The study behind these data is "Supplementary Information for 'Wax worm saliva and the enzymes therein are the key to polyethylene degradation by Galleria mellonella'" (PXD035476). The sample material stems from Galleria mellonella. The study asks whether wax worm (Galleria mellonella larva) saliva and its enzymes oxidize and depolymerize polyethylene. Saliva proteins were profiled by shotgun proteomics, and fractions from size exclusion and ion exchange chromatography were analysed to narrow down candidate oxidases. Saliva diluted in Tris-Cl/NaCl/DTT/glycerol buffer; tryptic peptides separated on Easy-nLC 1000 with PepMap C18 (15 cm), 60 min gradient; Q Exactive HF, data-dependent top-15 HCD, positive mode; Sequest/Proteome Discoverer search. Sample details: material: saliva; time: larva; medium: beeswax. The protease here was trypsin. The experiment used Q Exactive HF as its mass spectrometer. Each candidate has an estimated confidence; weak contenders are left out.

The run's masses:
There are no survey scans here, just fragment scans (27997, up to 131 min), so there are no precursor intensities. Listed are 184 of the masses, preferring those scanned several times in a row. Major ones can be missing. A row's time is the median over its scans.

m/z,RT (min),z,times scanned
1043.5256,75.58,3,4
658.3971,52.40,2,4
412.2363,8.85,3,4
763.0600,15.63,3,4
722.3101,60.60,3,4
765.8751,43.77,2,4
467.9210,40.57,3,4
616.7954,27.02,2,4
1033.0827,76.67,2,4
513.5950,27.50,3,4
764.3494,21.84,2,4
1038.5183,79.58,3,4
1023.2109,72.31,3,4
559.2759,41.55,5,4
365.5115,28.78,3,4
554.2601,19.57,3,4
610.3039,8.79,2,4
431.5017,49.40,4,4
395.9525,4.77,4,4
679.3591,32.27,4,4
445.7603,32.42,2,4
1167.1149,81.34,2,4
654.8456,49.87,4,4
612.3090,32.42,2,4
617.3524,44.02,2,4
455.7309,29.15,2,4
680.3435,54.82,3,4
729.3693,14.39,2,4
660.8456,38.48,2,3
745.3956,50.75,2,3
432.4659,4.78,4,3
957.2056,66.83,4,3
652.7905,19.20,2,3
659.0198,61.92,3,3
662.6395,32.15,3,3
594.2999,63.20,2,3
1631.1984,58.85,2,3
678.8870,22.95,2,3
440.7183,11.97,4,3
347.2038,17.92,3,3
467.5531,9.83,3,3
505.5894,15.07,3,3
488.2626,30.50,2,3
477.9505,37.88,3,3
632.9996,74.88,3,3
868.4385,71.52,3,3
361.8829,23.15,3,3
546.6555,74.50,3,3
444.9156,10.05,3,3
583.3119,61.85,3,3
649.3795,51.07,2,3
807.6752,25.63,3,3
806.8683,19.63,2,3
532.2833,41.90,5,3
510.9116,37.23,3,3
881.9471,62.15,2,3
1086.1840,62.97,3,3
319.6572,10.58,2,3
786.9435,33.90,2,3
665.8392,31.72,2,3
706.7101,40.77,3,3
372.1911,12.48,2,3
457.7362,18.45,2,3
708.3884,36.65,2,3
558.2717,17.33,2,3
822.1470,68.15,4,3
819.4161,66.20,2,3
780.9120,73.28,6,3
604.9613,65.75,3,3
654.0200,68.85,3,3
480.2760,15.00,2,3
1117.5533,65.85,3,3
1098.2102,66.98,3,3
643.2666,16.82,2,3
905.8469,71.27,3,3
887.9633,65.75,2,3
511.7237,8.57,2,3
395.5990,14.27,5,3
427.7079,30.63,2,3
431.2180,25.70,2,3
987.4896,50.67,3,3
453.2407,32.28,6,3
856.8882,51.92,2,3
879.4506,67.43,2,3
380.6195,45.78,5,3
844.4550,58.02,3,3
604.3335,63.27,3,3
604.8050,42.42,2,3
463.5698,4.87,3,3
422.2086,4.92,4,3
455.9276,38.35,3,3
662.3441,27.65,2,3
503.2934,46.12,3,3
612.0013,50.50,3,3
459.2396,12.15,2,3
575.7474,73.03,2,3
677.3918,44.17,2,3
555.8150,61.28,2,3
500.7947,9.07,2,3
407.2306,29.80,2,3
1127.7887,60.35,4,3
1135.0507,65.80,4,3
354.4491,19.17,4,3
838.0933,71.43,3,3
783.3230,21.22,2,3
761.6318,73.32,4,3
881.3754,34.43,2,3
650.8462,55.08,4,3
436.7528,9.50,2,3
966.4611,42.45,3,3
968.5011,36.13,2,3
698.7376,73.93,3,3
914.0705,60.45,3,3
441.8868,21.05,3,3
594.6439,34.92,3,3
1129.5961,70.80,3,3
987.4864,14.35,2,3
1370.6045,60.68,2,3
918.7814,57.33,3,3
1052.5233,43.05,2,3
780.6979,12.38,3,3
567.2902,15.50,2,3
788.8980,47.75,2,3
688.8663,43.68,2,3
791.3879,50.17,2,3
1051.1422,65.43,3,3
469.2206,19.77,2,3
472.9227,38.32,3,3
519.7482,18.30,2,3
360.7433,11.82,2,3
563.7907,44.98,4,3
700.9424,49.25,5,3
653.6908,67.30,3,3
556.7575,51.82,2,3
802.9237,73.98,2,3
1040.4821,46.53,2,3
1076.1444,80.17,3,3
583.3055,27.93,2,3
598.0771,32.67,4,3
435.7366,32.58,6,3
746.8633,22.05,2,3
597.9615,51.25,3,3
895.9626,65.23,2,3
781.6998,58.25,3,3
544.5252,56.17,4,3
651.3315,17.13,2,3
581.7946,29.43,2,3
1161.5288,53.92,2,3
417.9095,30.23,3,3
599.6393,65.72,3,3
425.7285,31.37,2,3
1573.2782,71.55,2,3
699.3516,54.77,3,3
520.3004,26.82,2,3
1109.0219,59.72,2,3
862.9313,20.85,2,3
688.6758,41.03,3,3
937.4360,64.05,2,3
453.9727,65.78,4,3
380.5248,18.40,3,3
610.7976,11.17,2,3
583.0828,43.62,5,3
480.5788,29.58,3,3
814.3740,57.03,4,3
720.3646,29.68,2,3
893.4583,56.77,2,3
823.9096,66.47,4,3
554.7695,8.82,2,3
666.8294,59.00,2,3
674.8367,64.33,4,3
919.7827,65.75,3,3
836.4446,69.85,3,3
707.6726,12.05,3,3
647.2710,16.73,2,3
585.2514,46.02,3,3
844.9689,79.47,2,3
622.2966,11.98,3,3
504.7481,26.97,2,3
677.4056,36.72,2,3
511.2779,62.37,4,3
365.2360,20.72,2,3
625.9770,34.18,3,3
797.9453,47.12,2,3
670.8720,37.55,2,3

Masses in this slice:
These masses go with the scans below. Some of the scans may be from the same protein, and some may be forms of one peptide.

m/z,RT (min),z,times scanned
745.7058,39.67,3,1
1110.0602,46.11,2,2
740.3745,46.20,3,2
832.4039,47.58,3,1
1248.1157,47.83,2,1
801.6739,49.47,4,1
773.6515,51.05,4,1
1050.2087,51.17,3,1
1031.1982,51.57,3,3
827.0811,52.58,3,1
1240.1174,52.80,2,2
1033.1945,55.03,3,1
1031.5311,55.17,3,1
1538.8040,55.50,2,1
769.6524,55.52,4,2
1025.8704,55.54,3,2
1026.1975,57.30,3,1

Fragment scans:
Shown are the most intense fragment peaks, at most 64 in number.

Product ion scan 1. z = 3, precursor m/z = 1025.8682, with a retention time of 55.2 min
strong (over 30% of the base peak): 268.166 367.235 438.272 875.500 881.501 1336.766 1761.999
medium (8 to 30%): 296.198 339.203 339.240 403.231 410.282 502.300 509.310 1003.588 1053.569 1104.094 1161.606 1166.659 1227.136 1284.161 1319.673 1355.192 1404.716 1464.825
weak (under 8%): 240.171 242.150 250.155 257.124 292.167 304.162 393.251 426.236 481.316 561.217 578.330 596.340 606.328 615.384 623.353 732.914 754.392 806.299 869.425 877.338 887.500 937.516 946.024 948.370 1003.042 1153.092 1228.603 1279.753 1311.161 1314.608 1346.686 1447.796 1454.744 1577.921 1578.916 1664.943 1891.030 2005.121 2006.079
Explained peaks: 304.162 y2 +ER | 403.231 y3 +V | 502.300 y4 +V | 615.384 y5 +I | 875.500 y7 +PY | 1003.588 y8 +K | 1166.659 y9 +Y | 1279.753 y10 +L | 1336.766 y11 +G | 1464.825 y12 +Q | 732.914 y12++ | 1577.921 y13 +L | 1664.943 y14 +S | 1761.999 y15 +P | 881.501 y15++ | 1891.030 y16 +E | 946.024 y16++ | 1003.042 y17++ +N | 1053.569 y18++ +T | 1104.094 y19++ +T | 1161.606 y20++ +D | 1227.136 y21++ +M | 1319.673 y23++ +AN | 1355.192 y24++ +A | 1404.716 y25++ +V | 268.166 b3 +APV | 367.235 b4 +V | 438.272 b5 +A | 509.310 b6 +A | 623.353 b7 +N | 754.392 b8 +M | 869.425 b9 +D | 1314.608 b13 | 1447.796 y12-NH3 | 937.516 y16-NH3++ | 1153.092 y20-NH3++ | 1311.161 y23-NH3++ | 250.155 b3-H2O | 606.328 b7-NH3 | 240.171 a3 | 339.240 a4 | 481.316 a6 | 242.150 internal-LQ | 257.124 internal-AAN | 292.167 internal-YK | 296.198 internal-PVV | 426.236 internal-PSLQ | 596.340 internal-PSLQGL | 1578.916 y13 isotope
ID: APVVAANMDTTNEPSLQGLYKPYIVVER - 0.99
From: apyrase (Apl, A0A3G1T1Q5)

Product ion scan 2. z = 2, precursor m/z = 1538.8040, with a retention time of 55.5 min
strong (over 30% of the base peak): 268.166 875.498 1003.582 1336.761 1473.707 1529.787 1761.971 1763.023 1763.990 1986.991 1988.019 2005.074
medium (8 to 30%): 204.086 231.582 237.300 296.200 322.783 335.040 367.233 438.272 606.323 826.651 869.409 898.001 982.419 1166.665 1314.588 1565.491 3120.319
Explained peaks: 875.498 y7 | 1003.582 y8 +K | 1166.665 y9 +Y | 1336.761 y11 +GL | 1761.971 y15 | 2005.074 y17 +NE | 268.166 b3 +APV | 367.233 b4 +V | 438.272 b5 +A | 869.409 b9 | 1314.588 b13 | 1988.019 y17-NH3 | 606.323 b7-NH3 | 1529.787 precursor-NH3++
ID: APVVAANMDTTNEPSLQGLYKPYIVVER with an M+1 precursor - 0.90
From: apyrase (Apl, A0A3G1T1Q5)

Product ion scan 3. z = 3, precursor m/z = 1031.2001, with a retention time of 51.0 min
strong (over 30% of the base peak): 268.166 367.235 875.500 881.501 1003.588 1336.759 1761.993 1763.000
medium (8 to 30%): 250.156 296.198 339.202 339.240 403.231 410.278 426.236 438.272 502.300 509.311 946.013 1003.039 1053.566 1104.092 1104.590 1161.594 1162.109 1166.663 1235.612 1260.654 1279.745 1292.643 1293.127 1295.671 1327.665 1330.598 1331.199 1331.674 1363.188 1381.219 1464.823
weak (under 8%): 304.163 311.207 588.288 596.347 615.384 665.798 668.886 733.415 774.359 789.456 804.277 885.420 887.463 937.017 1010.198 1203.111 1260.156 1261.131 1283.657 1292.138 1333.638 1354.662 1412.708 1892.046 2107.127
Compared with scan 1, the neutral mass is about 16.00 Da heavier. Shared peaks include scan 1's y12, y15, y15++, y16++, y17++, y18++, y19++ and y20++. Moved by the same mass, divided by the ion's charge: that scan's b9 to 885.420, b13 to 1330.598, y23++ to 1327.665, y24++ to 1363.188, y25++ to 1412.708.
Explained peaks: 304.163 y2 +ER | 403.231 y3 +V | 502.300 y4 +V | 615.384 y5 +I | 875.500 y7 +PY | 1003.588 y8 +K | 1166.663 y9 +Y | 1279.745 y10 +L | 1336.759 y11 +G | 668.886 y11++ | 1464.823 y12 +Q | 789.456 y13++ +L | 1761.993 y15 +PS | 881.501 y15++ | 946.013 y16++ +E | 1003.039 y17++ +N | 1053.566 y18++ +T | 1104.092 y19++ +T | 1161.594 y20++ +D | 1292.138 y22++ +NM[Oxidation] | 1327.665 y23++ +A | 1363.188 y24++ +A | 1412.708 y25++ +V | 268.166 b3 +APV | 367.235 b4 +V | 438.272 b5 +A | 509.311 b6 +A | 885.420 b9 +NM[Oxidation]D | 1330.598 b13 | 937.017 y16-H2O++ | 1295.671 y23-CH4SO++ | 1354.662 y24-NH3++ | 250.156 b3-H2O | 339.240 a4 | 410.278 a5 | 296.198 internal-PVV | 426.236 internal-PSLQ | 1104.590 y19++ isotope | 1292.643 y22++ isotope | 1763.000 y15 isotope
ID: APVVAANM[Oxidation]DTTNEPSLQGLYKPYIVVER - 0.99
From: apyrase (Apl, A0A3G1T1Q5)

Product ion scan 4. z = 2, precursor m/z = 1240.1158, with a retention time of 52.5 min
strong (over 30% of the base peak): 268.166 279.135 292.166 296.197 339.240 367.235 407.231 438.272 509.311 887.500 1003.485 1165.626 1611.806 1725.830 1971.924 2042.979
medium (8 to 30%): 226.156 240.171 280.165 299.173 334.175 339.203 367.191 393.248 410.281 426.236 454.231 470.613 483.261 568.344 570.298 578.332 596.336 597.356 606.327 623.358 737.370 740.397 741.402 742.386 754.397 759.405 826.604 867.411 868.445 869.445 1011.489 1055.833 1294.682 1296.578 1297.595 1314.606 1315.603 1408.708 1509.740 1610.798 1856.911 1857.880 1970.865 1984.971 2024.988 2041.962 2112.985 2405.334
Relative to scan 1, the neutral mass is about 596.37 Da lighter. Shared peaks include scan 1's b3, b4, b5, b6, b7, b8 and b13. Moved by the same mass: scan 1's y7 to 279.135 (y2 here), y8 to 407.231 (y3 here), y9 to 570.298 (y4 here), y11 to 740.397 (y6 here), y12 to 868.445 (y7 here).
Explained peaks: 279.135 y2 +PY | 407.231 y3 +K | 570.298 y4 +Y | 740.397 y6 +GL | 868.445 y7 +Q | 1165.626 y10 +PSL | 1294.682 y11 +E | 1408.708 y12 +N | 1509.740 y13 +T | 1610.798 y14 +T | 1725.830 y15 +D | 2041.962 y18 +ANM | 2112.985 y19 +A | 268.166 b3 +APV | 367.235 b4 +V | 438.272 b5 +A | 509.311 b6 +A | 623.358 b7 +N | 754.397 b8 +M | 1314.606 b13 | 606.327 b7-NH3 | 737.370 b8-NH3 | 1296.578 b13-H2O | 1297.595 b13-NH3 | 240.171 a3 | 339.240 a4 | 226.156 internal-KP | 292.166 internal-YK | 296.197 internal-PVV | 299.173 internal-LQG | 334.175 internal-GLY | 426.236 internal-PSLQ | 483.261 internal-PSLQG | 1315.603 b13 isotope | 1611.806 y14 isotope | 2042.979 y18 isotope
ID: APVVAANMDTTNEPSLQGLYKPY - 0.99
From: apyrase (Apl, A0A3G1T1Q5)

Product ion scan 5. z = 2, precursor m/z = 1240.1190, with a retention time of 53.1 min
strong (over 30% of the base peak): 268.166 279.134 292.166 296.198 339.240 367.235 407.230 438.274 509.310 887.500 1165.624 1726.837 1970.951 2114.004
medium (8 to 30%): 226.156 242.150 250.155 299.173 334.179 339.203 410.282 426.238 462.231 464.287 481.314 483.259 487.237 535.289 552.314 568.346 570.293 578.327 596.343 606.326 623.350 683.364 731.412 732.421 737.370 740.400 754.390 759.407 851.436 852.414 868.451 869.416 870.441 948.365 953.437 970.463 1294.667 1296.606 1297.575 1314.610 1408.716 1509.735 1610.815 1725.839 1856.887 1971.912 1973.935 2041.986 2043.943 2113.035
The same precursor as scan 4. The peaks in common include that scan's y7, y10, y11, y12, y13, y14, y15 and y18.
Explained peaks: 279.134 y2 +PY | 407.230 y3 +K | 570.293 y4 +Y | 683.364 y5 +L | 740.400 y6 +G | 868.451 y7 +Q | 1165.624 y10 +PSL | 1294.667 y11 +E | 1408.716 y12 +N | 1509.735 y13 +T | 1610.815 y14 +T | 1725.839 y15 +D | 1856.887 y16 +M | 1970.951 y17 +N | 2041.986 y18 +A | 268.166 b3 +APV | 367.235 b4 +V | 438.274 b5 +A | 509.310 b6 +A | 623.350 b7 +N | 754.390 b8 +M | 869.416 b9 +D | 970.463 b10 +T | 1314.610 b13 +TNE | 851.436 y7-NH3 | 250.155 b3-H2O | 606.326 b7-NH3 | 737.370 b8-NH3 | 953.437 b10-NH3 | 1296.606 b13-H2O | 1297.575 b13-NH3 | 339.240 a4 | 481.314 a6 | 226.156 internal-KP | 242.150 internal-LQ | 292.166 internal-YK | 296.198 internal-PVV | 299.173 internal-LQG | 334.179 internal-GLY | 426.238 internal-PSLQ | 483.259 internal-PSLQG | 552.314 internal-PVVAAN | 596.343 internal-PSLQGL | 1726.837 y15 isotope
ID: APVVAANMDTTNEPSLQGLYKPY - 0.99
From: apyrase (Apl, A0A3G1T1Q5)

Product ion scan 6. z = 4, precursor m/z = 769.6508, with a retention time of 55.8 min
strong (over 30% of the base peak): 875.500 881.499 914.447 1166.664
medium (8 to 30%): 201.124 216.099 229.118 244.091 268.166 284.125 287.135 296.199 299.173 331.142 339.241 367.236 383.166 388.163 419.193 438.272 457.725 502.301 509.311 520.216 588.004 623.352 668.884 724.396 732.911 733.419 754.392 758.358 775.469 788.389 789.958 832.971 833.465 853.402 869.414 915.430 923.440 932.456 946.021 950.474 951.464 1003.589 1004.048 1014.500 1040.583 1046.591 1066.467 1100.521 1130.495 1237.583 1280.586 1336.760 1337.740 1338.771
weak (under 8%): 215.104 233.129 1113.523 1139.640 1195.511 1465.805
The same neutral mass as scan 1, at another charge. Recurring here: that scan's y4, y7, y8, y9, y11, y12++, y15++ and y16++.
Explained peaks: 502.301 y4 | 875.500 y7 +PYI | 1003.589 y8 +K | 1166.664 y9 +Y | 1336.760 y11 +GL | 668.884 y11++ | 732.911 y12++ +Q | 832.971 y14++ +SL | 881.499 y15++ +P | 588.004 y15+++ | 946.021 y16++ +E | 268.166 b3 +APV | 367.236 b4 +V | 438.272 b5 +A | 509.311 b6 +A | 623.352 b7 +N | 754.392 b8 +M | 869.414 b9 +D | 287.135 y2-NH3 | 724.396 y12-NH3++ | 339.241 a4 | 201.124 internal-SL | 216.099 internal-TN | 229.118 internal-VE | 244.091 internal-NE | 296.199 internal-PVV | 299.173 internal-LQG | 388.163 internal-AANM | 833.465 y14++ isotope
ID: APVVAANMDTTNEPSLQGLYKPYIVVER - 0.99
From: apyrase (Apl, A0A3G1T1Q5)

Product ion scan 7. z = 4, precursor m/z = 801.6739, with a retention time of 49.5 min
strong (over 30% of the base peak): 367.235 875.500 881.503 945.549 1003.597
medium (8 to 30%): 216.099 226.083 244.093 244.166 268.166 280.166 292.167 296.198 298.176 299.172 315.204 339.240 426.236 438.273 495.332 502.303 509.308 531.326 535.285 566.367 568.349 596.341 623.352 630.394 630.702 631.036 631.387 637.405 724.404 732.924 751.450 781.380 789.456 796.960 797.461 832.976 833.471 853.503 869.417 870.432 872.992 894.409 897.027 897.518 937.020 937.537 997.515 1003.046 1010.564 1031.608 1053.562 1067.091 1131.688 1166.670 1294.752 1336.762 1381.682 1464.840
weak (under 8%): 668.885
Relative to scan 1, this peptide measures about 128.08 Da heavier. Shared peaks include that scan's b3, b4, b5, b6, b7 and b9. Shifted by that mass: that scan's y3 to 531.326 (y4 here), y4 to 630.394 (y5 here), y7 to 1003.597 (y8 here), y8 to 1131.688 (y9 here), y9 to 1294.752 (y10 here).
Explained peaks: 531.326 y4 | 630.394 y5 +V | 1003.597 y8 +PYI | 502.303 y8++ | 1131.688 y9 +K | 1294.752 y10 +Y | 732.924 y12++ +GL | 796.960 y13++ +Q | 853.503 y14++ +L | 897.027 y15++ +S | 945.549 y16++ +P | 630.702 y16+++ | 1067.091 y18++ +NE | 268.166 b3 +APV | 367.235 b4 +V | 438.273 b5 +A | 509.308 b6 +A | 623.352 b7 +N | 869.417 b9 +MD | 339.240 a4 | 216.099 internal-TN | 226.083 internal-NE-H2O | 244.093 internal-NE | 280.166 internal-PSL-H2O | 292.167 internal-YK | 296.198 internal-PVV | 298.176 internal-PSL | 299.172 internal-LQG | 426.236 internal-PSLQ | 596.341 internal-PSLQGL | 631.036 y16+++ isotope | 797.461 y13++ isotope
ID: APVVAANMDTTNEPSLQGLYKPYIVVERK - 0.99
From: apyrase (Apl, A0A3G1T1Q5)

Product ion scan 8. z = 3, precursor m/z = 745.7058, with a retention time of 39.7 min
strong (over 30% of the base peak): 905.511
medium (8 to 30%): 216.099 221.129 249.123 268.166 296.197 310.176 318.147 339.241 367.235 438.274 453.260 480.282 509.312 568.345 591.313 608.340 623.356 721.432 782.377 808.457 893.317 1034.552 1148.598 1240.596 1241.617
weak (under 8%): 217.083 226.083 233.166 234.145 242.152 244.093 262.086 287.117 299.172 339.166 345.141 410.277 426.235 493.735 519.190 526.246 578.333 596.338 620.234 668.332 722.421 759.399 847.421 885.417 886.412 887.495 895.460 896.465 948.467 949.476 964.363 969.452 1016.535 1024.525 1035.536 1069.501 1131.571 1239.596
Compared with scan 3, the neutral mass is about 856.48 Da lighter. Shared peaks include that scan's b3, b4, b5, b6 and b9. Moved by the same mass, divided by the ion's charge: scan 3's y9 to 310.176 (y2 here), y11 to 480.282 (y4 here), y12 to 608.340 (y5 here), y15 to 905.511 (y8 here), y15++ to 453.260 (y8++ here).
Explained peaks: 310.176 y2 +YK | 480.282 y4 +GL | 608.340 y5 +Q | 721.432 y6 +L | 808.457 y7 +S | 905.511 y8 +P | 453.260 y8++ | 1034.552 y9 +E | 1148.598 y10 +N | 268.166 b3 +APV | 367.235 b4 +V | 438.274 b5 +A | 509.312 b6 +A | 623.356 b7 +N | 885.417 b9 +M[Oxidation]D | 591.313 y5-NH3 | 887.495 y8-H2O | 1016.535 y9-H2O | 1131.571 y10-NH3 | 1069.501 b11-H2O | 339.241 a4 | 410.277 a5 | 216.099 internal-TN | 217.083 internal-DT | 226.083 internal-NE-H2O | 242.152 internal-LQ | 244.093 internal-NE | 262.086 internal-NM[Oxidation] | 296.197 internal-PVV | 299.172 internal-LQG | 345.141 internal-TNE | 426.235 internal-PSLQ | 596.338 internal-PSLQGL
ID: APVVAANM[Oxidation]DTTNEPSLQGLYK - 0.99
From: apyrase (Apl, A0A3G1T1Q5)

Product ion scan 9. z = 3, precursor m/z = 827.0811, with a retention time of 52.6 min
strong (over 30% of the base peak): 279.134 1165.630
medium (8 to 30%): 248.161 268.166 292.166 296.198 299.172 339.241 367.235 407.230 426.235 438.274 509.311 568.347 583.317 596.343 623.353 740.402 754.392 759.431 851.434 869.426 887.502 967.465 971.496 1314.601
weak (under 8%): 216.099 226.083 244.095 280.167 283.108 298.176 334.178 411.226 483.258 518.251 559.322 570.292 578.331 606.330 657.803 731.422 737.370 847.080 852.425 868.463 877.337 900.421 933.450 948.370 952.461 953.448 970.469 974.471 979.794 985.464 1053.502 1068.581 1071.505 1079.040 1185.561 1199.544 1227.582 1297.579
Same neutral mass as scan 5, at another charge and at about the same time. Recurring here: that scan's b10, b13, y2, y3, y4, y6, y7 and y10.
Explained peaks: 279.134 y2 +PY | 407.230 y3 +K | 570.292 y4 +Y | 740.402 y6 +GL | 868.463 y7 +Q | 1068.581 y9 +SL | 1165.630 y10 +P | 583.317 y10++ | 268.166 b3 +APV | 367.235 b4 +V | 438.274 b5 +A | 509.311 b6 +A | 623.353 b7 +N | 754.392 b8 +M | 869.426 b9 +D | 970.469 b10 +T | 1185.561 b12 +TN | 1314.601 b13 +E | 851.434 y7-NH3 | 606.330 b7-NH3 | 737.370 b8-NH3 | 952.461 b10-H2O | 953.448 b10-NH3 | 1053.502 b11-H2O | 1297.579 b13-NH3 | 339.241 a4 | 216.099 internal-TN | 226.083 internal-NE-H2O | 244.095 internal-NE | 280.167 internal-PSL-H2O | 292.166 internal-YK | 296.198 internal-PVV | 298.176 internal-PSL | 299.172 internal-LQG | 334.178 internal-GLY | 426.235 internal-PSLQ | 483.258 internal-PSLQG | 596.343 internal-PSLQGL
ID: APVVAANMDTTNEPSLQGLYKPY - 0.98
From: apyrase (Apl, A0A3G1T1Q5)

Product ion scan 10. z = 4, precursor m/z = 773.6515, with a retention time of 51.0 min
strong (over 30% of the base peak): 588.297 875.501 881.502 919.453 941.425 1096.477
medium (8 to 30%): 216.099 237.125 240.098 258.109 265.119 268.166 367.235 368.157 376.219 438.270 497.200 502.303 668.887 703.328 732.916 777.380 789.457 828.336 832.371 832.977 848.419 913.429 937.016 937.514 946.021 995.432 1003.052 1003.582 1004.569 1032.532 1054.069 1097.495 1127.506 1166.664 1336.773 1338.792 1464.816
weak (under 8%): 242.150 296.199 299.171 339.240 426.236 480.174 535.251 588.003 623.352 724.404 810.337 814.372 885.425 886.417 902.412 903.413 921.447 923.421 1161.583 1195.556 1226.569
Same neutral mass as scan 3, in a different charge state and at about the same time. The peaks in common include that scan's y9, y11, y11++, y12, y13++, y15++, y16++ and y17++.
Explained peaks: 502.303 y4 | 875.501 y7 +PYI | 1003.582 y8 +K | 1166.664 y9 +Y | 1336.773 y11 +GL | 668.887 y11++ | 1464.816 y12 +Q | 732.916 y12++ | 789.457 y13++ +L | 832.977 y14++ +S | 881.502 y15++ +P | 588.003 y15+++ | 946.021 y16++ +E | 1003.052 y17++ +N | 268.166 b3 +APV | 367.235 b4 +V | 438.270 b5 +A | 623.352 b7 +AN | 885.425 b9 +M[Oxidation]D | 724.404 y12-NH3++ | 937.016 y16-H2O++ | 937.514 y16-NH3++ | 339.240 a4 | 216.099 internal-TN | 242.150 internal-LQ | 296.199 internal-PVV | 299.171 internal-LQG | 426.236 internal-PSLQ
ID: APVVAANM[Oxidation]DTTNEPSLQGLYKPYIVVER - 0.99
From: apyrase (Apl, A0A3G1T1Q5)

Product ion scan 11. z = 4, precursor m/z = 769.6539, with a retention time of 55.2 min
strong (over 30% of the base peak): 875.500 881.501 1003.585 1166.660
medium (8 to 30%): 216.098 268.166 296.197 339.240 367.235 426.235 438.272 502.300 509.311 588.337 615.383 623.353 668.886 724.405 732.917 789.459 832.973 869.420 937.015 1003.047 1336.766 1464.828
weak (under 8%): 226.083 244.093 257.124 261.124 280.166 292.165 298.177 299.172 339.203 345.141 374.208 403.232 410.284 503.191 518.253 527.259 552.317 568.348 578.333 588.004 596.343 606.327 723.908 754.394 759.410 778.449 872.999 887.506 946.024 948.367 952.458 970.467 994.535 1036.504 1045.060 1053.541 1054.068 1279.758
Same neutral mass as scan 1, at another charge and at about the same time. Shared peaks include that scan's y7, y9, y11, y12, y12++, y15++, y16++ and y17++.
Explained peaks: 403.232 y3 +VER | 502.300 y4 +V | 615.383 y5 +I | 778.449 y6 +Y | 875.500 y7 +P | 1166.660 y9 +YK | 1336.766 y11 +GL | 668.886 y11++ | 1464.828 y12 +Q | 732.917 y12++ | 789.459 y13++ +L | 832.973 y14++ +S | 881.501 y15++ +P | 588.004 y15+++ | 946.024 y16++ +E | 1003.047 y17++ +N | 268.166 b3 +APV | 367.235 b4 +V | 438.272 b5 +A | 509.311 b6 +A | 623.353 b7 +N | 754.394 b8 +M | 869.420 b9 +D | 970.467 b10 +T | 723.908 y12-H2O++ | 724.405 y12-NH3++ | 937.015 y16-H2O++ | 994.535 y17-NH3++ | 1045.060 y18-NH3++ | 606.327 b7-NH3 | 952.458 b10-H2O | 339.240 a4 | 216.098 internal-TN | 226.083 internal-NE-H2O | 244.093 internal-NE | 257.124 internal-AAN | 261.124 internal-PY | 280.166 internal-PSL-H2O | 292.165 internal-YK | 296.197 internal-PVV | 298.177 internal-PSL | 299.172 internal-LQG | 345.141 internal-TNE | 374.208 internal-PYI | 426.235 internal-PSLQ | 552.317 internal-PVVAAN | 596.343 internal-PSLQGL | 588.337 y15+++ isotope
ID: APVVAANMDTTNEPSLQGLYKPYIVVER - 0.99
From: apyrase (Apl, A0A3G1T1Q5)

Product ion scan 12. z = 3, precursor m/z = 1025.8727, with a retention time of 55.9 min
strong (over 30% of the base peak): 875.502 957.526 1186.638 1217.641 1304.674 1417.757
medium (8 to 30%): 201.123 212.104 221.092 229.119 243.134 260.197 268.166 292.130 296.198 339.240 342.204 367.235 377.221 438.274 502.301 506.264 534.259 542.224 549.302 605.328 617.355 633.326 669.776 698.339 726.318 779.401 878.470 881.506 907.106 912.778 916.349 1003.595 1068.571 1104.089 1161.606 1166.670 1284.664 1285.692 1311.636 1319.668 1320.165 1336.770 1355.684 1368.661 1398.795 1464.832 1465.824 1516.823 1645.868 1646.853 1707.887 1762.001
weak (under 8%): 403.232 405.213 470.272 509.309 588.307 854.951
Same neutral mass as scan 11, in a different charge state. The peaks in common include scan 11's b6, y3, y4, y7, y9, y11, y12 and y15++.
Explained peaks: 403.232 y3 +VER | 502.301 y4 +V | 875.502 y7 +PYI | 1003.595 y8 +K | 1166.670 y9 +Y | 1336.770 y11 +GL | 1464.832 y12 +Q | 1762.001 y15 +PSL | 881.506 y15++ | 1104.089 y19++ | 1161.606 y20++ +D | 1319.668 y23++ +ANM | 268.166 b3 +APV | 367.235 b4 +V | 438.274 b5 +A | 509.309 b6 +A | 339.240 a4 | 296.198 internal-PVV | 1320.165 y23++ isotope | 1465.824 y12 isotope
ID: APVVAANMDTTNEPSLQGLYKPYIVVER - 0.99
From: apyrase (Apl, A0A3G1T1Q5)

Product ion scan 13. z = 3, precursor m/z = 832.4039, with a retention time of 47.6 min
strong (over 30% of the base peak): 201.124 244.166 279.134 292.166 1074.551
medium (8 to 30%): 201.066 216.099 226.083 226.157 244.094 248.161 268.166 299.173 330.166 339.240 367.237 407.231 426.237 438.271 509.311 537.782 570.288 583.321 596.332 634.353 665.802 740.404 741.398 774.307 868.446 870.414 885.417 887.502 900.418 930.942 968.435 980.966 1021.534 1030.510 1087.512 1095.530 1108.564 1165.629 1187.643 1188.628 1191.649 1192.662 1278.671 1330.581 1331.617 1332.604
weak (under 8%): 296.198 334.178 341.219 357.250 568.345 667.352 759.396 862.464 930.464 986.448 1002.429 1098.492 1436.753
Against scan 5, this peptide measures about 15.97 Da heavier. Recurring here: scan 5's b5, b6, y2, y3, y4, y6, y7 and y10. Moved by the same mass: that scan's b10 to 986.448, b13 to 1330.581.
Explained peaks: 279.134 y2 +PY | 407.231 y3 +K | 570.288 y4 +Y | 740.404 y6 +GL | 868.446 y7 +Q | 1165.629 y10 +PSL | 583.321 y10++ | 268.166 b3 +APV | 367.237 b4 +V | 438.271 b5 +A | 509.311 b6 +A | 885.417 b9 +NM[Oxidation]D | 986.448 b10 +T | 1087.512 b11 +T | 1330.581 b13 +NE | 968.435 b10-H2O | 339.240 a4 | 296.198 internal-PVV | 299.173 internal-LQG | 334.178 internal-GLY | 341.219 internal-VVAA | 426.237 internal-PSLQ
ID: APVVAANM[Oxidation]DTTNEPSLQGLYKPY - 0.90
From: apyrase (Apl, A0A3G1T1Q5)

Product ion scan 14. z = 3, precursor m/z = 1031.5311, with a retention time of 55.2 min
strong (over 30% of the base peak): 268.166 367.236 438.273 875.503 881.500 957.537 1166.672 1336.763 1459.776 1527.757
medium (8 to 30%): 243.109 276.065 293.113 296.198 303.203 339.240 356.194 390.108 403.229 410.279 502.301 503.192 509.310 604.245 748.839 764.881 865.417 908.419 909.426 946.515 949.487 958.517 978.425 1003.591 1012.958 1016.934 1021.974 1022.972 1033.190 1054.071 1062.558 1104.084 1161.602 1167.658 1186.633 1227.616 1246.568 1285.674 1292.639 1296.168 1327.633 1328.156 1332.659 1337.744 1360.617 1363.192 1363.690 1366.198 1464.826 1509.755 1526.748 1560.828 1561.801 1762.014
Against scan 3, this peptide measures about 0.99 Da heavier. Recurring here: scan 3's y8, y9, y11, y12, y15, y15++, y19++ and y20++. Moved by the same mass, divided by the ion's charge: scan 3's y22++ to 1292.639, y23++ to 1328.156, y24++ to 1363.690.
Explained peaks: 403.229 y3 +VER | 502.301 y4 +V | 875.503 y7 +PYI | 1003.591 y8 +K | 1166.672 y9 +Y | 1336.763 y11 +GL | 1464.826 y12 +Q | 1762.014 y15 +PSL | 881.500 y15++ | 1104.084 y19++ | 1161.602 y20++ +D | 1292.639 y22++ +N[Deamidated]M[Oxidation] | 1328.156 y23++ +A | 1363.690 y24++ +A | 268.166 b3 +APV | 367.236 b4 +V | 438.273 b5 +A | 509.310 b6 +A | 339.240 a4 | 410.279 a5 | 296.198 internal-PVV
ID: APVVAAN[Deamidated]M[Oxidation]DTTNEPSLQGLYKPYIVVER - 0.80 / APVVAANM[Oxidation]DTTN[Deamidated]EPSLQGLYKPYIVVER - 0.10
From: apyrase (Apl, A0A3G1T1Q5)

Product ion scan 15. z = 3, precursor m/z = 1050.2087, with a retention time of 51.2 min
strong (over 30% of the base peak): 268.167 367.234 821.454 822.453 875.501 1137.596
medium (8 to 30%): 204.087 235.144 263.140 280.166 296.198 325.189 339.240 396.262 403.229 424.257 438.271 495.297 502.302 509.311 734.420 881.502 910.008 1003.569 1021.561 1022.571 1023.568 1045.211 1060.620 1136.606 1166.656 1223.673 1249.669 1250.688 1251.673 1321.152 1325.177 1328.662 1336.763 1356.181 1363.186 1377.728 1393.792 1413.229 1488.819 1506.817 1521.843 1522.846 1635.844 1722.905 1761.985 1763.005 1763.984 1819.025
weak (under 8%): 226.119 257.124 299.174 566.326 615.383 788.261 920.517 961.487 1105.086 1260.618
Compared with scan 3, the neutral mass is about 57.03 Da heavier. Recurring here: scan 3's b3, b4, b5, b6, y3, y4, y5 and y7. Shifted by that mass: that scan's y8 to 1060.620, y9 to 1223.673, y10 to 1336.763, y11 to 1393.792, y12 to 1521.843.
Explained peaks: 403.229 y3 +VER | 502.302 y4 +V | 615.383 y5 +I | 875.501 y7 +PY | 1060.620 y8 +K[Carbamidomethyl] | 1223.673 y9 +Y | 1336.763 y10 +L | 1393.792 y11 +G | 1521.843 y12 +Q | 1819.025 y15 +PSL | 910.008 y15++ | 1356.181 y23++ | 268.167 b3 +APV | 367.234 b4 +V | 438.271 b5 +A | 509.311 b6 +A | 339.240 a4 | 257.124 internal-AAN | 296.198 internal-PVV | 299.174 internal-LQG | 1522.846 y12 isotope
ID: APVVAANM[Oxidation]DTTNEPSLQGLYK[Carbamidomethyl]PYIVVER - 0.85
From: apyrase (Apl, A0A3G1T1Q5)

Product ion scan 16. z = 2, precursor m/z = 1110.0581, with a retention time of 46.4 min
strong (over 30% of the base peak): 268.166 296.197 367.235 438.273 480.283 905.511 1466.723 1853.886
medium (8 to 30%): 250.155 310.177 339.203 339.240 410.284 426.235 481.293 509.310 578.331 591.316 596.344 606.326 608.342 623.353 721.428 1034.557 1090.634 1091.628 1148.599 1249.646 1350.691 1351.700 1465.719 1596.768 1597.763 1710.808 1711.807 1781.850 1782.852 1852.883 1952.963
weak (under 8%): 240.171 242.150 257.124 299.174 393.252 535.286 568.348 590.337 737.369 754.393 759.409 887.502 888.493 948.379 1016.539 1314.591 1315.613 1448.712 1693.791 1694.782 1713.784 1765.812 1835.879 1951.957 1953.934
Against scan 8, the neutral mass is about 15.99 Da lighter. Shared peaks include scan 8's b7, y2, y4, y5, y6, y8, y9 and y10.
Explained peaks: 310.177 y2 +YK | 480.283 y4 +GL | 608.342 y5 +Q | 721.428 y6 +L | 905.511 y8 +PS | 1034.557 y9 +E | 1148.599 y10 +N | 1249.646 y11 +T | 1350.691 y12 +T | 1465.719 y13 +D | 1596.768 y14 +M | 1710.808 y15 +N | 1781.850 y16 +A | 1852.883 y17 +A | 1951.957 y18 +V | 268.166 b3 +APV | 367.235 b4 +V | 438.273 b5 +A | 509.310 b6 +A | 623.353 b7 +N | 754.393 b8 +M | 591.316 y5-NH3 | 887.502 y8-H2O | 888.493 y8-NH3 | 1016.539 y9-H2O | 1693.791 y15-NH3 | 250.155 b3-H2O | 606.326 b7-NH3 | 737.369 b8-NH3 | 240.171 a3 | 339.240 a4 | 242.150 internal-LQ | 257.124 internal-AAN | 296.197 internal-PVV | 299.174 internal-LQG | 426.235 internal-PSLQ | 596.344 internal-PSLQGL | 1351.700 y12 isotope | 1466.723 y13 isotope | 1597.763 y14 isotope | 1694.782 y15-NH3 isotope | 1711.807 y15 isotope | 1782.852 y16 isotope | 1853.886 y17 isotope | 1952.963 y18 isotope
ID: APVVAANMDTTNEPSLQGLYK - 0.99
From: apyrase (Apl, A0A3G1T1Q5)

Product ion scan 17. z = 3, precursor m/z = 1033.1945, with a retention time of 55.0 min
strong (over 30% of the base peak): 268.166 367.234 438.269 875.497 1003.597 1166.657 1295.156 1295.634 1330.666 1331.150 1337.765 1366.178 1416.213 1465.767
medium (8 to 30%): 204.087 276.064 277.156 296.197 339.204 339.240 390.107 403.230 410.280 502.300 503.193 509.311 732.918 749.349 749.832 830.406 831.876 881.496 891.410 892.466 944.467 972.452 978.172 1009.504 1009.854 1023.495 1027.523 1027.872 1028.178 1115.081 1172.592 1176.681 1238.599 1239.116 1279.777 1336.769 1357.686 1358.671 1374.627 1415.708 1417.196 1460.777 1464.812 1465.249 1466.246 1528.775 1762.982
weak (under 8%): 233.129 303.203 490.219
Compared with scan 12, the neutral mass is about 21.97 Da heavier. Shared peaks include that scan's y3, y4, y7, y8, y9, y11, y12 and y15++. Moved by the same mass, divided by the ion's charge: scan 12's y19++ to 1115.081, y20++ to 1172.592, y23++ to 1330.666.
Explained peaks: 403.230 y3 +VER | 502.300 y4 +V | 875.497 y7 +PYI | 1003.597 y8 +K | 1166.657 y9 +Y | 1336.769 y11 +GL | 1464.812 y12 +Q | 732.918 y12++ | 881.496 y15++ +PSL | 1115.081 y19++ | 1172.592 y20++ +D | 1295.156 y22++ +NM | 1330.666 y23++ +A | 1366.178 y24++ +A | 1415.708 y25++ +V | 1465.249 y26++ +V | 268.166 b3 +APV | 367.234 b4 +V | 438.269 b5 +A | 509.311 b6 +A | 339.240 a4 | 410.280 a5 | 1027.523 precursor-NH3+++ | 277.156 internal-LY | 296.197 internal-PVV | 1337.765 y11 isotope | 1416.213 y25++ isotope
ID: APVVAANMDTTNEPSLQGLYKPYIVVER with a sodium ion in place of a proton (+21.982 Da) (unlocalised) - 0.90
From: apyrase (Apl, A0A3G1T1Q5)

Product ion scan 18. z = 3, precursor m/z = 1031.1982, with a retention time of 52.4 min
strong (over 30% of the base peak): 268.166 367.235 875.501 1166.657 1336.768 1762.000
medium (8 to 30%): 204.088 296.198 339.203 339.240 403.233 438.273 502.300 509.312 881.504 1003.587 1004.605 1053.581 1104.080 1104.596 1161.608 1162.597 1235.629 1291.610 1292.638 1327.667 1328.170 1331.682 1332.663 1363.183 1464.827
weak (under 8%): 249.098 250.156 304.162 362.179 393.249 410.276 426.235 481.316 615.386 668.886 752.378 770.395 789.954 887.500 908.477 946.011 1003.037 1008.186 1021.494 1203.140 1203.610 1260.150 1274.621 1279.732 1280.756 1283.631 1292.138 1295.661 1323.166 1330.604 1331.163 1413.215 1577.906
The same neutral mass as scan 10, in a different charge state. Recurring here: scan 10's y8, y9, y11, y11++, y12, y15++, y16++ and y17++.
Explained peaks: 304.162 y2 +ER | 403.233 y3 +V | 502.300 y4 +V | 615.386 y5 +I | 875.501 y7 +PY | 1003.587 y8 +K | 1166.657 y9 +Y | 1279.732 y10 +L | 1336.768 y11 +G | 668.886 y11++ | 1464.827 y12 +Q | 1577.906 y13 +L | 1762.000 y15 +PS | 881.504 y15++ | 946.011 y16++ +E | 1003.037 y17++ +N | 1053.581 y18++ +T | 1104.080 y19++ +T | 1161.608 y20++ +D | 1292.138 y22++ +NM[Oxidation] | 1327.667 y23++ +A | 1363.183 y24++ +A | 268.166 b3 +APV | 367.235 b4 +V | 438.273 b5 +A | 509.312 b6 +A | 770.395 b8 +NM[Oxidation] | 1330.604 b13 | 1295.661 b24++ | 1260.150 y22-CH4SO++ | 1283.631 y22-NH3++ | 250.156 b3-H2O | 752.378 b8-H2O | 339.240 a4 | 410.276 a5 | 481.316 a6 | 296.198 internal-PVV | 426.235 internal-PSLQ | 1328.170 y23++ isotope
ID: APVVAANM[Oxidation]DTTNEPSLQGLYKPYIVVER - 0.99
From: apyrase (Apl, A0A3G1T1Q5)

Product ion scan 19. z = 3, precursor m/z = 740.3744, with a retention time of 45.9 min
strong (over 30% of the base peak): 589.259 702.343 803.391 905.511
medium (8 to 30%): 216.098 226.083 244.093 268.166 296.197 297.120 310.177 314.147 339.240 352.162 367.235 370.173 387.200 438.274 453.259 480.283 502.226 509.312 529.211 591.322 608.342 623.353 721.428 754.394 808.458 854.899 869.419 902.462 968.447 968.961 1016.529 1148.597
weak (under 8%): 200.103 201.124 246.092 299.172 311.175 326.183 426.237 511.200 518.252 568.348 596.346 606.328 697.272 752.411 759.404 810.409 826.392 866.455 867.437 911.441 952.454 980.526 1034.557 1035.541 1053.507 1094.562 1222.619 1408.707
The same neutral mass as scan 16, in a different charge state and at about the same time. Recurring here: that scan's b8, y2, y4, y5, y6, y8, y9 and y10.
Explained peaks: 310.177 y2 +YK | 480.283 y4 +GL | 608.342 y5 +Q | 721.428 y6 +L | 808.458 y7 +S | 905.511 y8 +P | 453.259 y8++ | 1034.557 y9 +E | 1148.597 y10 +N | 268.166 b3 +APV | 367.235 b4 +V | 438.274 b5 +A | 509.312 b6 +A | 623.353 b7 +N | 754.394 b8 +M | 869.419 b9 +D | 606.328 b7-NH3 | 952.454 b10-H2O | 1053.507 b11-H2O | 339.240 a4 | 201.124 internal-SL | 216.098 internal-TN | 226.083 internal-NE-H2O | 244.093 internal-NE | 246.092 internal-NM | 296.197 internal-PVV | 299.172 internal-LQG | 426.237 internal-PSLQ | 596.346 internal-PSLQGL
ID: APVVAANMDTTNEPSLQGLYK - 0.99
From: apyrase (Apl, A0A3G1T1Q5)

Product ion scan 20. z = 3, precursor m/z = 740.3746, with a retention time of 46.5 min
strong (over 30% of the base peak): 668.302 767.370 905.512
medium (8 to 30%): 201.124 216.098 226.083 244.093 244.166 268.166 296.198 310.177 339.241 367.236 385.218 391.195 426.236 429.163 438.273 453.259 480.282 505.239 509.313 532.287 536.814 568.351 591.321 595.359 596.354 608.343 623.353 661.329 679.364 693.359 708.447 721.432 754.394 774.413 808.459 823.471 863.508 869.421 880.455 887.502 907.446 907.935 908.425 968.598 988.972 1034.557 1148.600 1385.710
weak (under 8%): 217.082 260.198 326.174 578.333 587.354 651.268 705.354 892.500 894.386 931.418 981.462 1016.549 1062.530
The same neutral mass as scan 16, at another charge and at about the same time. Shared peaks include scan 16's b8, y2, y4, y5, y6, y8, y9 and y10.
Explained peaks: 310.177 y2 +YK | 480.282 y4 +GL | 608.343 y5 +Q | 721.432 y6 +L | 808.459 y7 +S | 905.512 y8 +P | 453.259 y8++ | 1034.557 y9 +E | 1148.600 y10 +N | 268.166 b3 +APV | 367.236 b4 +V | 438.273 b5 +A | 509.313 b6 +A | 623.353 b7 +N | 754.394 b8 +M | 869.421 b9 +D | 591.321 y5-NH3 | 887.502 y8-H2O | 1016.549 y9-H2O | 339.241 a4 | 595.359 a7 | 296.198 internal-PVV | 426.236 internal-PSLQ
ID: APVVAANMDTTNEPSLQGLYK - 0.99
From: apyrase (Apl, A0A3G1T1Q5)

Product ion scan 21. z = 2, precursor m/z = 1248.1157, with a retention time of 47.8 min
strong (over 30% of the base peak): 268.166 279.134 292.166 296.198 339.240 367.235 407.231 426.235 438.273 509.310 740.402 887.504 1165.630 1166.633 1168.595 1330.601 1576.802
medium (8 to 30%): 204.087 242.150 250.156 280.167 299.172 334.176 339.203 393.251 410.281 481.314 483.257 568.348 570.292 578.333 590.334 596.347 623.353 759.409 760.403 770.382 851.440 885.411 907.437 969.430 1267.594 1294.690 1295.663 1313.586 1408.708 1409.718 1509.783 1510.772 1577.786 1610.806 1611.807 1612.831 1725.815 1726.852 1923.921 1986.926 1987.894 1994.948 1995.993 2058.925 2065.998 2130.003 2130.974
The same neutral mass as scan 13, at another charge and at about the same time. Recurring here: that scan's b6, b9, b13, y2, y3, y4, y6 and y10.
Explained peaks: 279.134 y2 +PY | 407.231 y3 +K | 570.292 y4 +Y | 740.402 y6 +GL | 1165.630 y10 | 1294.690 y11 +E | 1408.708 y12 +N | 1509.783 y13 +T | 1610.806 y14 +T | 1725.815 y15 +D | 1986.926 y17 +NM[Oxidation] | 268.166 b3 +APV | 367.235 b4 +V | 438.273 b5 +A | 509.310 b6 +A | 623.353 b7 +N | 770.382 b8 +M[Oxidation] | 885.411 b9 +D | 1330.601 b13 | 851.440 y7-NH3 | 250.156 b3-H2O | 969.430 b10-NH3 | 1313.586 b13-NH3 | 339.240 a4 | 481.314 a6 | 242.150 internal-LQ | 292.166 internal-YK | 296.198 internal-PVV | 299.172 internal-LQG | 334.176 internal-GLY | 426.235 internal-PSLQ | 483.257 internal-PSLQG | 1166.633 y10 isotope | 1409.718 y12 isotope | 1611.807 y14 isotope
ID: APVVAANM[Oxidation]DTTNEPSLQGLYKPY - 0.99
From: apyrase (Apl, A0A3G1T1Q5)

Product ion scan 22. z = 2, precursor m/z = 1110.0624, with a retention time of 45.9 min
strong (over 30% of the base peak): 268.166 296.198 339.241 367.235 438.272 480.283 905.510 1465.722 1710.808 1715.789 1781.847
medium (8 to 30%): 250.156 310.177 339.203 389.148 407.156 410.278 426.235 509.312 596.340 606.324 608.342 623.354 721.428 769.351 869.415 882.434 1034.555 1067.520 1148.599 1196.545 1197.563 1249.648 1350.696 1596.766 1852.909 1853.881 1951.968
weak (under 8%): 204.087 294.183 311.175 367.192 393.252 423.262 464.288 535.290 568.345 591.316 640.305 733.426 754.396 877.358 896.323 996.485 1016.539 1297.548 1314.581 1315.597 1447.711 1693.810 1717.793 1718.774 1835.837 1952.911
Same neutral mass as scan 20, at another charge. Recurring here: that scan's b9, y2, y4, y5, y6, y8, y9 and y10.
Explained peaks: 310.177 y2 +YK | 423.262 y3 +L | 480.283 y4 +G | 608.342 y5 +Q | 721.428 y6 +L | 905.510 y8 +PS | 1034.555 y9 +E | 1148.599 y10 +N | 1249.648 y11 +T | 1350.696 y12 +T | 1465.722 y13 +D | 1596.766 y14 +M | 1710.808 y15 +N | 1781.847 y16 +A | 1951.968 y18 +VA | 268.166 b3 +APV | 367.235 b4 +V | 438.272 b5 +A | 509.312 b6 +A | 623.354 b7 +N | 754.396 b8 +M | 869.415 b9 +D | 591.316 y5-NH3 | 1016.539 y9-H2O | 1447.711 y13-H2O | 250.156 b3-H2O | 606.324 b7-NH3 | 339.241 a4 | 410.278 a5 | 296.198 internal-PVV | 426.235 internal-PSLQ | 596.340 internal-PSLQGL
ID: APVVAANMDTTNEPSLQGLYK - 0.99
From: apyrase (Apl, A0A3G1T1Q5)

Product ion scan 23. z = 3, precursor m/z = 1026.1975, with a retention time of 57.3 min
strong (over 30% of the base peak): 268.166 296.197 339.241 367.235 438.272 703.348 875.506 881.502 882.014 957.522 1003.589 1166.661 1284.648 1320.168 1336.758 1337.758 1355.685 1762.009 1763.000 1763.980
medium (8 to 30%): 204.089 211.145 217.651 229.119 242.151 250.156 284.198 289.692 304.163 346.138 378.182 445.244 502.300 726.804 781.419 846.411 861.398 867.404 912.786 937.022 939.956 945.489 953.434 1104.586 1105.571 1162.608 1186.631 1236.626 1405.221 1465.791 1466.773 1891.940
Against scan 12, the neutral mass is about 0.97 Da heavier. Shared peaks include that scan's b5, y4, y7, y8, y9, y11, y15 and y15++. Moved by the same mass, divided by the ion's charge: scan 12's y19++ to 1104.586, y23++ to 1320.168.
Explained peaks: 304.163 y2 +ER | 502.300 y4 +VV | 875.506 y7 +PYI | 1003.589 y8 +K | 1166.661 y9 +Y | 1336.758 y11 +GL | 1762.009 y15 | 881.502 y15++ | 1104.586 y19++ | 1284.648 y22++ +NMD | 1320.168 y23++ +A | 1355.685 y24++ +A | 1405.221 y25++ +V | 268.166 b3 +APV | 367.235 b4 +V | 438.272 b5 +A | 937.022 y16-H2O++ | 250.156 b3-H2O | 953.434 b10-NH3 | 339.241 a4 | 229.119 internal-VE | 242.151 internal-LQ | 296.197 internal-PVV | 1337.758 y11 isotope | 1763.000 y15 isotope
ID: APVVAANMDTTN[Deamidated]EPSLQGLYKPYIVVER - 0.80 / APVVAAN[Deamidated]MDTTNEPSLQGLYKPYIVVER - 0.05
From: apyrase (Apl, A0A3G1T1Q5)

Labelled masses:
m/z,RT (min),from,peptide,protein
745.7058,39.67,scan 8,APVVAANM[Oxidation]DTTNEPSLQGLYK,Apl
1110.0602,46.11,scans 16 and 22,APVVAANMDTTNEPSLQGLYK,Apl
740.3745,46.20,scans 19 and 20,APVVAANMDTTNEPSLQGLYK,Apl
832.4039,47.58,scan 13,APVVAANM[Oxidation]DTTNEPSLQGLYKPY,Apl
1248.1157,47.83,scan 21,APVVAANM[Oxidation]DTTNEPSLQGLYKPY,Apl
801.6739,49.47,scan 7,APVVAANMDTTNEPSLQGLYKPYIVVERK,Apl
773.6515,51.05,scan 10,APVVAANM[Oxidation]DTTNEPSLQGLYKPYIVVER,Apl
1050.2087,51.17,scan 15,APVVAANM[Oxidation]DTTNEPSLQGLYK[Carbamidomethyl]PYIVVER,Apl
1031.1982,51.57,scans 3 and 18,APVVAANM[Oxidation]DTTNEPSLQGLYKPYIVVER,Apl
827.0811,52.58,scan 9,APVVAANMDTTNEPSLQGLYKPY,Apl
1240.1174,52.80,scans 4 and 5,APVVAANMDTTNEPSLQGLYKPY,Apl
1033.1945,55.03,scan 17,"APVVAANMDTTNEPSLQGLYKPYIVVER and a sodium ion in place of a proton (+21.982 Da), position not fixed by the fragments",Apl
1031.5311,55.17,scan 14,APVVAAN[Deamidated]M[Oxidation]DTTNEPSLQGLYKPYIVVER (site uncertain),Apl
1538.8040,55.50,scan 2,APVVAANMDTTNEPSLQGLYKPYIVVER with an M+1 precursor,Apl
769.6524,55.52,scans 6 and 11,APVVAANMDTTNEPSLQGLYKPYIVVER,Apl
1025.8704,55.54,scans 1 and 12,APVVAANMDTTNEPSLQGLYKPYIVVER,Apl
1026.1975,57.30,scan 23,APVVAANMDTTN[Deamidated]EPSLQGLYKPYIVVER (site uncertain),Apl

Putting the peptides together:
- Scans 1, 2, 3, 4, 5, 6, 7, 8, 9, 10, 11, 12, 13, 14, 15, 16, 17, 18, 19, 20, 21, 22 and 23: 4 peptides of apyrase (Apl, A0A3G1T1Q5). These scans cover residues 142-170 of its 545 residues.